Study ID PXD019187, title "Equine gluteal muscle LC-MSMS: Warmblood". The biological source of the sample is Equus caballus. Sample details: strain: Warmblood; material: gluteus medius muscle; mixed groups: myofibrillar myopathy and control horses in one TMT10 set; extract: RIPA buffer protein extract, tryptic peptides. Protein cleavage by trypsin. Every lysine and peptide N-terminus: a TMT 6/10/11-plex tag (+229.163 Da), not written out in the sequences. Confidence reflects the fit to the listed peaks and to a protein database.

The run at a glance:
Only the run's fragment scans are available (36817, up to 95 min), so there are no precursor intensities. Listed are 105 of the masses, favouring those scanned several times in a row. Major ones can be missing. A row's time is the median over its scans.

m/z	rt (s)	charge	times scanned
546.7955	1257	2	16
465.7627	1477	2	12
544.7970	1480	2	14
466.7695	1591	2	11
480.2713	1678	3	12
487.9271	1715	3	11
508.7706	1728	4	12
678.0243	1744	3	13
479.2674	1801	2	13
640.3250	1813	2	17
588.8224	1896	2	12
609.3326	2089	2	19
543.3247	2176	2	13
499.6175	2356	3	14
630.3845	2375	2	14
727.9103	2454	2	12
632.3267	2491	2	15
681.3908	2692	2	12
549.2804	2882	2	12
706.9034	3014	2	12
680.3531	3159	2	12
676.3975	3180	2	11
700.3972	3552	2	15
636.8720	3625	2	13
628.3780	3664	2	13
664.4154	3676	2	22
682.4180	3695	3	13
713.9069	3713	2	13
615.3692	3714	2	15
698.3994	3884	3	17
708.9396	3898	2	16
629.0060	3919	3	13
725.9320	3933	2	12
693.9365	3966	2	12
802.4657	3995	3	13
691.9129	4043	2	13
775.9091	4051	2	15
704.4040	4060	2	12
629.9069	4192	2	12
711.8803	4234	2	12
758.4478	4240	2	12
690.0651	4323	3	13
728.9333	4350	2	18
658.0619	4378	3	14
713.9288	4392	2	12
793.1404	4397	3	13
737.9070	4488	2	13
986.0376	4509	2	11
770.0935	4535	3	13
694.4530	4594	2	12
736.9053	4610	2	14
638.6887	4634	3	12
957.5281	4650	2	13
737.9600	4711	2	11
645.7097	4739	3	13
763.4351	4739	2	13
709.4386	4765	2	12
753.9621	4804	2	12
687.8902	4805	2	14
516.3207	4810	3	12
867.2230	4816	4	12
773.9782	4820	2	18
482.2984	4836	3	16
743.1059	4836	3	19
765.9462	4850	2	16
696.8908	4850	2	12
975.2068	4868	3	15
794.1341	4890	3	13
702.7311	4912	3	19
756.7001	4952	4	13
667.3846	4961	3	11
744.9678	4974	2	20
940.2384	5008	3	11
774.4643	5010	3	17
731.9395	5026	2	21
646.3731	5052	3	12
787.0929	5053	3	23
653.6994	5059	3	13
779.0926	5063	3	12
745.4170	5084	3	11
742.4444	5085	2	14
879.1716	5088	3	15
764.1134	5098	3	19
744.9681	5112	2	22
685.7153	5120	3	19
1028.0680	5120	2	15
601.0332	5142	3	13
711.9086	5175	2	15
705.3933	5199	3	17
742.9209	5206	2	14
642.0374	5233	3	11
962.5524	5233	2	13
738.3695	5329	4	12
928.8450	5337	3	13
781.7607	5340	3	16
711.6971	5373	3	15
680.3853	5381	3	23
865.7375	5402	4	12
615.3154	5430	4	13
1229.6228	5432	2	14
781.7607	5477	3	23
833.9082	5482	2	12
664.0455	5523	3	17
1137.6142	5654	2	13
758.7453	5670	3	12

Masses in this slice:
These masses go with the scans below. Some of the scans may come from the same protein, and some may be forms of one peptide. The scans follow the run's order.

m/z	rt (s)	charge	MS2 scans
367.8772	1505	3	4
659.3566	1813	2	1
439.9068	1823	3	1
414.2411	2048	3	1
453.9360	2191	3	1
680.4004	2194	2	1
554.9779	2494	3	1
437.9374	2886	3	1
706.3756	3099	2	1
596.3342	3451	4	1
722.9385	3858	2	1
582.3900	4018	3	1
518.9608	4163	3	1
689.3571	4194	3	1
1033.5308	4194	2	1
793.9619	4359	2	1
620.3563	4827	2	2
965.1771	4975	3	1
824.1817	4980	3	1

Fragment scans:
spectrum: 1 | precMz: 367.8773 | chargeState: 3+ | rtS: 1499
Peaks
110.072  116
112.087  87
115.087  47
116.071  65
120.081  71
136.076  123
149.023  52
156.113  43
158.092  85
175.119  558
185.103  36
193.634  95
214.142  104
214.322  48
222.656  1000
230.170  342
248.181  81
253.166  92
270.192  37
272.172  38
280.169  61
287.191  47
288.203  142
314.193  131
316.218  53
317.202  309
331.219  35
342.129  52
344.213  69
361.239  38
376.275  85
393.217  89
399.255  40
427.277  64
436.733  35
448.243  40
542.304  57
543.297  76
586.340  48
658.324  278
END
Candidate: SPEDIRR (confidence 0.99)
Source protein: Sulfurtransferase (MPST, A0A3Q2HSL2)
Annotated peaks:
- y1, 175.119
- y2, 331.219
- y3++, 222.656
- y4++, 280.169
- y6++, 393.217
- b1, 317.202
- b3, 543.297
- b4, 658.324
- y1-NH3, 158.092
- y2-NH3, 314.193
- y3-NH3, 427.277
- y3-NH3++, 214.142
- y4-NH3, 542.304
- int(IR), 270.192
- int(PED), 342.129
- immonium R-NH3, 112.087
- whole tag, 230.170

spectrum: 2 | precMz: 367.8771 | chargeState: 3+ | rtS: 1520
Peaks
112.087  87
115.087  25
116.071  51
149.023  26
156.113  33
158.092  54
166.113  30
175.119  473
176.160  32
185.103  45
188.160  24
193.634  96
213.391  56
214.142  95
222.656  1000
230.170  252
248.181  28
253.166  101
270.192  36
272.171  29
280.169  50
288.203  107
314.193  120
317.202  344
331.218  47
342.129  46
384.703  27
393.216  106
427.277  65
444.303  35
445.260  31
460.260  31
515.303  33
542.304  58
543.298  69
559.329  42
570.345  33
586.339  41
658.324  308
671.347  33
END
The same precursor as scan 1 and at about the same time. Shared peaks include that scan's b1, b3, b4, y1, y2, y3++, y4++ and y6++.
Candidate: SPEDIRR (confidence 0.99)
Source protein: Sulfurtransferase (MPST, A0A3Q2HSL2)
Annotated peaks:
- y1, 175.119
- y2, 331.218
- y2++, 166.113
- y3, 444.303
- y3++, 222.656
- y4, 559.329
- y4++, 280.169
- y6++, 393.216
- b1, 317.202
- b3, 543.298
- b4, 658.324
- y1-NH3, 158.092
- y2-NH3, 314.193
- y3-NH3, 427.277
- y3-NH3++, 214.142
- y4-NH3, 542.304
- y5-NH3, 671.347
- y6-NH3++, 384.703
- a3, 515.303
- int(IR), 270.192
- int(PED), 342.129
- immonium R-NH3, 112.087
- whole tag, 230.170

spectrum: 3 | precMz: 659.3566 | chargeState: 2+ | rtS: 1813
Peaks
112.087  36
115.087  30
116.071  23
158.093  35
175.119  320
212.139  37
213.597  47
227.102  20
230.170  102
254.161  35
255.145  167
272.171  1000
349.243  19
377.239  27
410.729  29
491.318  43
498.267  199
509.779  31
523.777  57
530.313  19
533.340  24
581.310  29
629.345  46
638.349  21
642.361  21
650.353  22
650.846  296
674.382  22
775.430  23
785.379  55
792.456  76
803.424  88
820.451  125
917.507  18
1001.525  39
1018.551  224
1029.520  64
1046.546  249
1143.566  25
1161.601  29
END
Candidate: FRGTEPEPR (confidence 0.99)
Source protein: Sulfurtransferase (MPST, A0A3Q2HSL2)
Annotated peaks:
- y1, 175.119
- y2, 272.171
- y4, 498.267
- y7, 785.379
- b1, 377.239
- b2, 533.340
- b5, 820.451
- b5++, 410.729
- b6, 917.507
- b7, 1046.546
- b7++, 523.777
- y1-NH3, 158.093
- y2-H2O, 254.161
- y2-NH3, 255.145
- b4-NH3, 674.382
- b5-NH3, 803.424
- b7-NH3, 1029.520
- a1, 349.243
- a5, 792.456
- a7, 1018.551
- precursor-H2O++, 650.353
- precursor-NH3++, 650.846
- int(EP), 227.102
- immonium R-NH3, 112.087
- whole tag, 230.170

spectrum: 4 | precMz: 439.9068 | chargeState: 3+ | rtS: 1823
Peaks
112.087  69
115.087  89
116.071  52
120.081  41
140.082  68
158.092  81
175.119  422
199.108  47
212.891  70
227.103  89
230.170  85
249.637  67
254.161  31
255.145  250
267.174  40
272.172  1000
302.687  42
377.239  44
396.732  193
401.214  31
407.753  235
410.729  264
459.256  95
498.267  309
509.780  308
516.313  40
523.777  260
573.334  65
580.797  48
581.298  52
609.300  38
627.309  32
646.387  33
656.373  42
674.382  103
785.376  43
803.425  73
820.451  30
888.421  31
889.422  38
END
Same neutral mass as scan 3, in a different charge state and at about the same time. Recurring here: that scan's b1, b5, b5++, b7++, y1, y2, y4 and y7.
Candidate: FRGTEPEPR (confidence 0.99)
Source protein: Sulfurtransferase (MPST, A0A3Q2HSL2)
Annotated peaks:
- y1, 175.119
- y2, 272.172
- y3, 401.214
- y4, 498.267
- y4++, 249.637
- y5, 627.309
- y7, 785.376
- b1, 377.239
- b2++, 267.174
- b5, 820.451
- b5++, 410.729
- b6++, 459.256
- b7++, 523.777
- y1-NH3, 158.092
- y2-H2O, 254.161
- y2-NH3, 255.145
- y5-H2O, 609.300
- b2-NH3, 516.313
- b3-NH3, 573.334
- b4-NH3, 674.382
- b5-NH3, 803.425
- int(EP-CO), 199.108
- int(EP), 227.103
- immonium R-NH3, 112.087
- immonium F, 120.081
- whole tag, 230.170

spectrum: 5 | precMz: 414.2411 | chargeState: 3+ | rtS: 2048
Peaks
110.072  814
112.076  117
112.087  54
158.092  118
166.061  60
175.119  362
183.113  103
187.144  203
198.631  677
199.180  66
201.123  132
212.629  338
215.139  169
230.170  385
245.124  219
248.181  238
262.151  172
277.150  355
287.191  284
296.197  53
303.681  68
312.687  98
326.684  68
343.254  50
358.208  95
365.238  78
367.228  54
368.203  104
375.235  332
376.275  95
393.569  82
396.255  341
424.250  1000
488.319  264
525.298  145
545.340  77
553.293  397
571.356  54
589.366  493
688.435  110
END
Candidate: GHEVTLISR (confidence 0.99)
Source protein: Short chain dehydrogenase/reductase family 39U member 1 (SDR39U1, F6V239)
Annotated peaks:
- y1, 175.119
- y2, 262.151
- y3, 375.235
- y4, 488.319
- y5, 589.366
- y6, 688.435
- b1, 287.191
- b2, 424.250
- b2++, 212.629
- b3, 553.293
- b3++, 277.150
- b4++, 326.684
- y1-NH3, 158.092
- y2-NH3, 245.124
- y3-NH3, 358.208
- y5-H2O, 571.356
- b5-H2O++, 368.203
- a2, 396.255
- a3, 525.298
- int(VT-H2O), 183.113
- int(TL-CO), 187.144
- int(VT), 201.123
- int(TL), 215.139
- immonium H, 110.072
- immonium R-NH3, 112.087
- whole tag, 230.170

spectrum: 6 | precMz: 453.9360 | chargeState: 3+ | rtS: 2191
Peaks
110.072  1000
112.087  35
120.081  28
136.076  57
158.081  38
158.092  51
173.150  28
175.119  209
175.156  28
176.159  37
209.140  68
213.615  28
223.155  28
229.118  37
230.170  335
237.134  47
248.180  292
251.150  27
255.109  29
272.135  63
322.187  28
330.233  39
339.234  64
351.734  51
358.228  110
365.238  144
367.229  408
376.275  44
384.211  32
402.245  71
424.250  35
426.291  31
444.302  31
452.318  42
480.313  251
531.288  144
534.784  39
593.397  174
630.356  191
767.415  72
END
Candidate: ATEVTRAARR (confidence 0.90)
Source protein: Protein CCSMST1 (UQCC4, A0A9L0SUL3)
Annotated peaks:
- y1, 175.119
- b2, 402.245
- b3, 531.288
- b4, 630.356
- y1-NH3, 158.092
- immonium R-NH3, 112.087
- whole tag, 230.170

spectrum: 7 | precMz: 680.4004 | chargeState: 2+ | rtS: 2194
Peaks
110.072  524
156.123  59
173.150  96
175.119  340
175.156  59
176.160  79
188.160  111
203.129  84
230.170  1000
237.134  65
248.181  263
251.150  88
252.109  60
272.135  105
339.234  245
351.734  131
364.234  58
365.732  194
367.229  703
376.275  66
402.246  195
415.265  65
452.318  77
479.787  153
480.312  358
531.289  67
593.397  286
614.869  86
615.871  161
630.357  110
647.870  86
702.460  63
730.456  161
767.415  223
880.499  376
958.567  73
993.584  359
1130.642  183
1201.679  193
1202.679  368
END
Candidate: ATEVTRAARR (confidence 0.95)
Source protein: Protein CCSMST1 (UQCC4, A0A9L0SUL3)
Annotated peaks:
- y1, 175.119
- y6, 730.456
- y6++, 365.732
- y7++, 415.265
- b7, 958.567
- b7++, 479.787
- whole tag, 230.170

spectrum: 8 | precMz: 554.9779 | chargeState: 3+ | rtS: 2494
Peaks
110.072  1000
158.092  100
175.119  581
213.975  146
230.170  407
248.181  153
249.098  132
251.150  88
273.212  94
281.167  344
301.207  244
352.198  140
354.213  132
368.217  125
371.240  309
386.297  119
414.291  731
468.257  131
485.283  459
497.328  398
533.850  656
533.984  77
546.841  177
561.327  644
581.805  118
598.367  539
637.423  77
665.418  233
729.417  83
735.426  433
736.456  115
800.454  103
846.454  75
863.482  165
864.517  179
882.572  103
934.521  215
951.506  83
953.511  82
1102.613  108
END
Candidate: ALM[+15.9949]PAAQHLNPVR (confidence 0.99)
Source protein: 2-hydroxyacyl-CoA lyase 2 (ILVBL, F6QMZ5)
Annotated peaks:
- y1, 175.119
- y3, 371.240
- y4, 485.283
- y5, 598.367
- y6, 735.426
- y6++, 368.217
- y7, 863.482
- y8, 934.521
- y10, 1102.613
- b1, 301.207
- b2, 414.291
- b3, 561.327
- b5, 729.417
- b6, 800.454
- y1-NH3, 158.092
- y3-NH3, 354.213
- y4-NH3, 468.257
- y7-NH3, 846.454
- b3-CH4SO, 497.328
- b5-CH4SO, 665.418
- b6-CH4SO, 736.456
- b7-CH4SO, 864.517
- a1, 273.212
- a2, 386.297
- int(HL), 251.150
- immonium H, 110.072
- whole tag, 230.170

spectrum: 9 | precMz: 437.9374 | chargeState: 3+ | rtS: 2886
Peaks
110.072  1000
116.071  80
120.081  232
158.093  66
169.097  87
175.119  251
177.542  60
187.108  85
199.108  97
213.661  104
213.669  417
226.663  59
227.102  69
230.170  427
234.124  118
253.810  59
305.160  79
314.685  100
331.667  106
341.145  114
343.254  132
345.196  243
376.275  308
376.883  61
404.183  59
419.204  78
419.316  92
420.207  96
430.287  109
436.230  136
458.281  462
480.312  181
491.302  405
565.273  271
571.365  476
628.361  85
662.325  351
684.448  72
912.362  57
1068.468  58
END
Candidate: DLLLHDK (confidence 0.99)
Source protein: NLR family member X1 (NLRX1, F6UGN9)
Annotated peaks:
- y1, 376.275
- y2, 491.302
- y3, 628.361
- y3++, 314.685
- b1, 345.196
- b2, 458.281
- b3, 571.365
- b4, 684.448
- a2, 430.287
- immonium H, 110.072
- whole tag, 230.170

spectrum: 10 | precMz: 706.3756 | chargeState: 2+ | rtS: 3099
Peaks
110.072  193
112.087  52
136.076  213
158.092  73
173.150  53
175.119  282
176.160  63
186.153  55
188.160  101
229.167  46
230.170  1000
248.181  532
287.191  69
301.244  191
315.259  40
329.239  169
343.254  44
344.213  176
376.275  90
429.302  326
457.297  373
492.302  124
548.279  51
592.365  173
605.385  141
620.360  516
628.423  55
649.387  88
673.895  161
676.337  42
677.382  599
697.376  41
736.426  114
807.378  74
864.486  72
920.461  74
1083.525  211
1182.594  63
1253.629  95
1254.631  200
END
Candidate: VYLMQTSGQR (confidence 0.99)
Source protein: ATP-binding cassette sub-family B member 10, mitochondrial (ABCB10, A0A9L0RH67)
Annotated peaks:
- y1, 175.119
- y5, 548.279
- y6, 676.337
- y7, 807.378
- y8, 920.461
- y9, 1083.525
- b1, 329.239
- b2, 492.302
- b3, 605.385
- b4, 736.426
- b5, 864.486
- y1-NH3, 158.092
- a1, 301.244
- precursor-H2O++, 697.376
- immonium R-NH3, 112.087
- immonium Y, 136.076
- whole tag, 230.170

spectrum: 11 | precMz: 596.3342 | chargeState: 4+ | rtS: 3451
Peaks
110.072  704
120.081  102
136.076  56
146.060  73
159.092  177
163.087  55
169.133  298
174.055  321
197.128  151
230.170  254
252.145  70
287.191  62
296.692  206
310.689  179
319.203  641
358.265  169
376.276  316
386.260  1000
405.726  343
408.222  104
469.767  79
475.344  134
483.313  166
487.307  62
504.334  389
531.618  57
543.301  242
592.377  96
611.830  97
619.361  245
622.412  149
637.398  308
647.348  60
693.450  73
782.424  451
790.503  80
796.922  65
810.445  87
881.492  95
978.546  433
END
Candidate: SRPAPAEFHAALDPAFVK (confidence 0.99)
Source protein: Sulfurtransferase (MPST, A0A3Q2HSL2)
Annotated peaks:
- y1, 376.276
- y2, 475.344
- y3, 622.412
- y4, 693.450
- y5, 790.503
- b7++, 469.767
- b8++, 543.301
- b9++, 611.830
- b9+++, 408.222
- b10++, 647.348
- b13++, 796.922
- b13+++, 531.618
- y1-H2O, 358.265
- immonium H, 110.072
- immonium F, 120.081
- whole tag, 230.170
Probable second peptide in the scan: GVPHWPVYDQK, charge 3, m/z 595.33; its peaks: b2 386.260, b3 483.313, y2 504.334, y3 619.361, y4 782.424, y5 881.492, y6 978.546

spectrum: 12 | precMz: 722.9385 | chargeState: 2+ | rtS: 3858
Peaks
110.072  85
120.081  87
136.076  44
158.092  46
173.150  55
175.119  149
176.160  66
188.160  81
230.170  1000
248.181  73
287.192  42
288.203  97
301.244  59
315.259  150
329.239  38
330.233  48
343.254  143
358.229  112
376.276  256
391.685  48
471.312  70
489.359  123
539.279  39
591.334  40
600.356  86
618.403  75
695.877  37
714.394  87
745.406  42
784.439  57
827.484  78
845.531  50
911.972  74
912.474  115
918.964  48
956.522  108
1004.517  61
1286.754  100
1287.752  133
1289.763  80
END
Candidate: GALENIELK (confidence 0.99)
Source protein: Ribosomal protein L3 like (RPL3L, A0A3Q2L7C9)
Annotated peaks:
- y1, 376.276
- y2, 489.359
- y3, 618.403
- y5, 845.531
- b1, 287.192
- b2, 358.229
- b3, 471.312
- b4, 600.356
- b5, 714.394
- b6, 827.484
- b7, 956.522
- a2, 330.233
- whole tag, 230.170

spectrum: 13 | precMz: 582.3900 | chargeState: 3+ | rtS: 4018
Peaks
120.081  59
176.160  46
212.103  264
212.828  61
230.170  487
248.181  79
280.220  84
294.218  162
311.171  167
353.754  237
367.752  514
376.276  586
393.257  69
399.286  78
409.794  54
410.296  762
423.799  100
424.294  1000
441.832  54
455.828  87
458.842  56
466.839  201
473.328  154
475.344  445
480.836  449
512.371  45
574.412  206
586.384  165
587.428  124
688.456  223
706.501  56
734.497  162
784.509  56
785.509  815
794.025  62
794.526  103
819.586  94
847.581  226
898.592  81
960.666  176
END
Candidate: FKLLQALPK (confidence 0.95)
Source protein: T-cell surface glycoprotein CD4 (CD4, F6Y6X8)
Annotated peaks:
- y1, 376.276
- y2, 473.328
- y5, 785.509
- y5++, 393.257
- y6, 898.592
- b2, 734.497
- b2++, 367.752
- b3, 847.581
- b3++, 424.294
- b4, 960.666
- b4++, 480.836
- a2, 706.501
- a3, 819.586
- immonium F, 120.081
- whole tag, 230.170

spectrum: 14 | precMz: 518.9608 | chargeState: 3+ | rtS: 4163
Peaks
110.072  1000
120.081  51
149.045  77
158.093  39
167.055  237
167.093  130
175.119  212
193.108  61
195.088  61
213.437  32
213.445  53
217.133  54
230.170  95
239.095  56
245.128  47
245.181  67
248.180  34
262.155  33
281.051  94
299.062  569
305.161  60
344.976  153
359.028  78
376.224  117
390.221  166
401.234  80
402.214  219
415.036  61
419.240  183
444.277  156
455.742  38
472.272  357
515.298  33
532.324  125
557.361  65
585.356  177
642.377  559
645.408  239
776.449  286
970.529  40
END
Candidate: GGGAIGHMLLPFR (confidence 0.99)
Source protein: Short chain dehydrogenase/reductase family 39U member 1 (SDR39U1, F6V239)
Annotated peaks:
- y1, 175.119
- y3, 419.240
- y4, 532.324
- y5, 645.408
- y6, 776.449
- y8, 970.529
- b3, 401.234
- b4, 472.272
- b5, 585.356
- b6, 642.377
- b7++, 390.221
- b8++, 455.742
- y1-NH3, 158.093
- y2-NH3, 305.161
- y3-NH3, 402.214
- y4-NH3, 515.298
- a4, 444.277
- a5, 557.361
- int(GH-CO), 167.093
- int(GH), 195.088
- int(ML-CO), 217.133
- int(ML), 245.128
- immonium H, 110.072
- immonium F, 120.081
- whole tag, 230.170

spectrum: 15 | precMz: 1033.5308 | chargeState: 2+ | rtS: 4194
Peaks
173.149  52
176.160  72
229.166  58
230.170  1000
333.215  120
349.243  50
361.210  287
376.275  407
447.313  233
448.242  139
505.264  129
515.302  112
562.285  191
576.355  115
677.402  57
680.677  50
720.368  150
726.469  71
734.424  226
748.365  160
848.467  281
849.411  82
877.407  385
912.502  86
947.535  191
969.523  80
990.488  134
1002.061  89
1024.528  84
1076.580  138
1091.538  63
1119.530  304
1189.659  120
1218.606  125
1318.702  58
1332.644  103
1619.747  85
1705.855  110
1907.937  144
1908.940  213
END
Candidate: MSGGWELEVNGTEAK (confidence 0.99)
Source protein: Complement component 1 Q subcomponent-binding protein, mitochondrial (C1QBP, F7AJM6)
Annotated peaks:
- y1, 376.275
- y2, 447.313
- y3, 576.355
- y4, 677.402
- y5, 734.424
- y6, 848.467
- y7, 947.535
- y8, 1076.580
- y9, 1189.659
- y10, 1318.702
- y14, 1705.855
- b1, 361.210
- b2, 448.242
- b3, 505.264
- b4, 562.285
- b5, 748.365
- b6, 877.407
- b7, 990.488
- b8, 1119.530
- b9, 1218.606
- b10, 1332.644
- b13, 1619.747
- a1, 333.215
- a5, 720.368
- a6, 849.411
- a8, 1091.538
- precursor-H2O++, 1024.528
- whole tag, 230.170

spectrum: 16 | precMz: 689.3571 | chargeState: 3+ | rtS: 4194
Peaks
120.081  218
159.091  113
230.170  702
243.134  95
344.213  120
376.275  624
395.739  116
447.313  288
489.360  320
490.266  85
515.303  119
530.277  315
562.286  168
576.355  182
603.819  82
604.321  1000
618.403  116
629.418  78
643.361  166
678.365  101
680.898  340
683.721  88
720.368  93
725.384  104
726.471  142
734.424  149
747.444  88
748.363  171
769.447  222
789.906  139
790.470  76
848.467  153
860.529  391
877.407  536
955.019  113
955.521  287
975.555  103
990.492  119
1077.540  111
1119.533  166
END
The same neutral mass as scan 15, in a different charge state and at about the same time. Shared peaks include that scan's b6, b7, b8, y1, y2, y3, y5 and y6.
Candidate: MSGGWELEVNGTEAK (confidence 0.99)
Source protein: Complement component 1 Q subcomponent-binding protein, mitochondrial (C1QBP, F7AJM6)
Annotated peaks:
- y1, 376.275
- y2, 447.313
- y3, 576.355
- y5, 734.424
- y6, 848.467
- b4, 562.286
- b5, 748.363
- b6, 877.407
- b7, 990.492
- b8, 1119.533
- y8-NH3++, 530.277
- a5, 720.368
- immonium W, 159.091
- whole tag, 230.170

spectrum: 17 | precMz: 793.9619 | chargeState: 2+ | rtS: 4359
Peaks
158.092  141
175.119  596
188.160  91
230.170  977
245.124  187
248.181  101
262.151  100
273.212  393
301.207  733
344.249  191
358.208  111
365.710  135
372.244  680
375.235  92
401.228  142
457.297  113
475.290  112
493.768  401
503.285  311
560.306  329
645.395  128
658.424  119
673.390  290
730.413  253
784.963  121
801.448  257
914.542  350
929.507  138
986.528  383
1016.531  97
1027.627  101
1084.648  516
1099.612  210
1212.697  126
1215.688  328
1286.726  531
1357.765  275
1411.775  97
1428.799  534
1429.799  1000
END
Candidate: AAMGLGAQGLLLSR (confidence 0.99)
Source protein: 2-hydroxyacyl-CoA lyase 2 (ILVBL, F6QMZ5)
Annotated peaks:
- y1, 175.119
- y2, 262.151
- y3, 375.235
- y6, 658.424
- y9, 914.542
- y10, 1027.627
- y11, 1084.648
- y12, 1215.688
- y13, 1286.726
- b1, 301.207
- b2, 372.244
- b3, 503.285
- b4, 560.306
- b5, 673.390
- b6, 730.413
- b7, 801.448
- b8, 929.507
- b9, 986.528
- b10, 1099.612
- b11, 1212.697
- y1-NH3, 158.092
- y2-NH3, 245.124
- y3-NH3, 358.208
- a1, 273.212
- a2, 344.249
- a3, 475.290
- a5, 645.395
- precursor-H2O++, 784.963
- whole tag, 230.170

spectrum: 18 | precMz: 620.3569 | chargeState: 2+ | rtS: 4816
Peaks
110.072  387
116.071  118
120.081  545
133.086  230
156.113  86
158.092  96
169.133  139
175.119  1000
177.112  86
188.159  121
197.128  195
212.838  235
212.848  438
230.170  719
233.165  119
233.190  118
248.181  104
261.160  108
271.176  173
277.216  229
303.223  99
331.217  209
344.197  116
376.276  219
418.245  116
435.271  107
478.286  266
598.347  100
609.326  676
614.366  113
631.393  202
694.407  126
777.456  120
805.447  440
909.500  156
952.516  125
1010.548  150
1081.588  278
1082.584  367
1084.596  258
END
Candidate: TFMPVFLR (confidence 0.99)
Source protein: NLR family member X1 (NLRX1, F6UGN9)
Annotated peaks:
- y1, 175.119
- y3, 435.271
- y5, 631.393
- y7, 909.500
- b1, 331.217
- b2, 478.286
- b3, 609.326
- b5, 805.447
- b6, 952.516
- y1-NH3, 158.092
- y2-NH3, 271.176
- y3-NH3, 418.245
- y5-NH3, 614.366
- a1, 303.223
- a5, 777.456
- int(PV-CO), 169.133
- int(PV), 197.128
- int(FL-CO), 233.165
- int(FL), 261.160
- int(PVF), 344.197
- immonium F, 120.081
- whole tag, 230.170

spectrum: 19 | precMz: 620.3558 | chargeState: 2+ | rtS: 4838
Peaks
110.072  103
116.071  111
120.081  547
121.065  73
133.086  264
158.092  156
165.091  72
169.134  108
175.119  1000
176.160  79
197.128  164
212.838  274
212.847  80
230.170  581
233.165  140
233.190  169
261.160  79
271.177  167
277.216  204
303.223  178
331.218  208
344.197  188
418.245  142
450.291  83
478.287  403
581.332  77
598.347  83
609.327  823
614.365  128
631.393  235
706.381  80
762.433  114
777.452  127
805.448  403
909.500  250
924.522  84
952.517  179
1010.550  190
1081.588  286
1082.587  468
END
Same precursor as scan 18 and at about the same time. Recurring here: that scan's b1, b2, b3, b5, b6, y1, y5 and y7.
Candidate: TFMPVFLR (confidence 0.99)
Source protein: NLR family member X1 (NLRX1, F6UGN9)
Annotated peaks:
- y1, 175.119
- y5, 631.393
- y6, 762.433
- y7, 909.500
- b1, 331.218
- b2, 478.287
- b3, 609.327
- b4, 706.381
- b5, 805.448
- b6, 952.517
- y1-NH3, 158.092
- y2-NH3, 271.177
- y3-NH3, 418.245
- y5-NH3, 614.365
- a1, 303.223
- a2, 450.291
- a3, 581.332
- a5, 777.452
- a6, 924.522
- int(PV-CO), 169.134
- int(PV), 197.128
- int(FL-CO), 233.165
- int(FL), 261.160
- int(PVF), 344.197
- immonium F, 120.081
- whole tag, 230.170

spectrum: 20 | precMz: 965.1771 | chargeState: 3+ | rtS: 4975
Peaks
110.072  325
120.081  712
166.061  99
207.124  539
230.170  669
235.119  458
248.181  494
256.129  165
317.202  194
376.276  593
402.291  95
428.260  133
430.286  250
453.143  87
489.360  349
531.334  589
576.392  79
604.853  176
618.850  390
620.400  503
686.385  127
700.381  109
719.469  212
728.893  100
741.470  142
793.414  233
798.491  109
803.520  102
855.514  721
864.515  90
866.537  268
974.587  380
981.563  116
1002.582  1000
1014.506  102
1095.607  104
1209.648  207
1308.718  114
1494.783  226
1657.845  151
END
Candidate: SITPLGGFPHYGEVNNDFVMLK (confidence 0.99)
Source protein: Ribosomal protein L3 like (RPL3L, A0A3Q2L7C9)
Annotated peaks:
- y1, 376.276
- y2, 489.360
- y3, 620.400
- y4, 719.469
- y5, 866.537
- y6, 981.563
- y7, 1095.607
- y8, 1209.648
- y9, 1308.718
- y11, 1494.783
- y12, 1657.845
- b1, 317.202
- b2, 430.286
- b3, 531.334
- b5, 741.470
- b6, 798.491
- b7, 855.514
- b8, 1002.582
- b10++, 618.850
- b11++, 700.381
- b12++, 728.893
- b13++, 793.414
- b17++, 1014.506
- a2, 402.291
- a8, 974.587
- int(PH-CO), 207.124
- int(PH), 235.119
- immonium H, 110.072
- immonium F, 120.081
- whole tag, 230.170

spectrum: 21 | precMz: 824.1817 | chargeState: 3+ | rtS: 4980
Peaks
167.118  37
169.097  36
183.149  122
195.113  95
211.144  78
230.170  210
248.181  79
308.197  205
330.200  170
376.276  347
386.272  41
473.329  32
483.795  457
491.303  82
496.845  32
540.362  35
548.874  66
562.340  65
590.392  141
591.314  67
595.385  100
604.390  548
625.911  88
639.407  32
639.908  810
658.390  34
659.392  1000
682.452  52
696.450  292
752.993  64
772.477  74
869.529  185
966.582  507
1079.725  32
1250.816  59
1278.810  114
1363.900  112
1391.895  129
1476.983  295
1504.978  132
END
Candidate: RPLILLGSQALLPPIPADK (confidence 0.99)
Source protein: 2-hydroxyacyl-CoA lyase 2 (ILVBL, F6QMZ5)
Annotated peaks:
- y1, 376.276
- y2, 491.303
- y3, 562.340
- y4, 659.392
- y4++, 330.200
- y5, 772.477
- y6, 869.529
- y7, 966.582
- y7++, 483.795
- b1, 386.272
- b7++, 496.845
- b8++, 540.362
- b9++, 604.390
- b10, 1278.810
- b10++, 639.908
- b11, 1391.895
- b11++, 696.450
- b12, 1504.978
- b12++, 752.993
- b9-H2O++, 595.385
- a10, 1250.816
- a11, 1363.900
- a12, 1476.983
- int(PP-CO), 167.118
- int(PA), 169.097
- int(PL-CO), 183.149
- int(PP), 195.113
- int(PL), 211.144
- int(LPP), 308.197
- int(PPIPAD), 591.314
- whole tag, 230.170

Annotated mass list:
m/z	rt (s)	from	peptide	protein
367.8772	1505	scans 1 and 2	SPEDIRR	MPST
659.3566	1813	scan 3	FRGTEPEPR	MPST
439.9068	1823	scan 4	FRGTEPEPR	MPST
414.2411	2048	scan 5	GHEVTLISR	SDR39U1
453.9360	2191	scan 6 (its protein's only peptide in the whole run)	ATEVTRAARR	UQCC4 (rests on one peptide)
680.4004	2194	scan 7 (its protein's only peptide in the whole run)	ATEVTRAARR	UQCC4 (rests on one peptide)
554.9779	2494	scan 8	ALM[+15.9949]PAAQHLNPVR	ILVBL
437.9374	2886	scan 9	DLLLHDK	NLRX1
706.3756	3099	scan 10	VYLMQTSGQR	ABCB10
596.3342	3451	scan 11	SRPAPAEFHAALDPAFVK	MPST
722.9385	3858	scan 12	GALENIELK	RPL3L
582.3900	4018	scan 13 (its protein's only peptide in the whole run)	FKLLQALPK	CD4 (rests on one peptide)
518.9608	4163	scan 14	GGGAIGHMLLPFR	SDR39U1
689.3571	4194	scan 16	MSGGWELEVNGTEAK	C1QBP
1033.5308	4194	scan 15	MSGGWELEVNGTEAK	C1QBP
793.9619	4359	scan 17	AAMGLGAQGLLLSR	ILVBL
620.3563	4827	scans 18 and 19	TFMPVFLR	NLRX1
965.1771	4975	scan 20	SITPLGGFPHYGEVNNDFVMLK	RPL3L
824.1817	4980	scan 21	RPLILLGSQALLPPIPADK	ILVBL

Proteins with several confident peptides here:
- Scans 1, 2, 3, 4 and 11: 3 peptides of Sulfurtransferase (MPST, A0A3Q2HSL2). These scans cover residues 426-443, 468-476 and 504-510 of its 576 residues.
- Scans 5 and 14: 2 peptides of Short chain dehydrogenase/reductase family 39U member 1 (SDR39U1, F6V239). These scans cover residues 38-46 and 178-190 of its 308 residues.
- Scans 8, 17 and 21: 3 peptides of 2-hydroxyacyl-CoA lyase 2 (ILVBL, F6QMZ5). These scans cover residues 289-307, 441-453 and 582-595 of its 636 residues.
- Scans 9, 18 and 19: 2 peptides of NLR family member X1 (NLRX1, F6UGN9). These scans cover residues 744-751 and 772-778 of its 975 residues.
- Scans 12 and 20: 2 peptides of Ribosomal protein L3 like (RPL3L, A0A3Q2L7C9). These scans cover residues 323-344 and 368-376 of its 417 residues.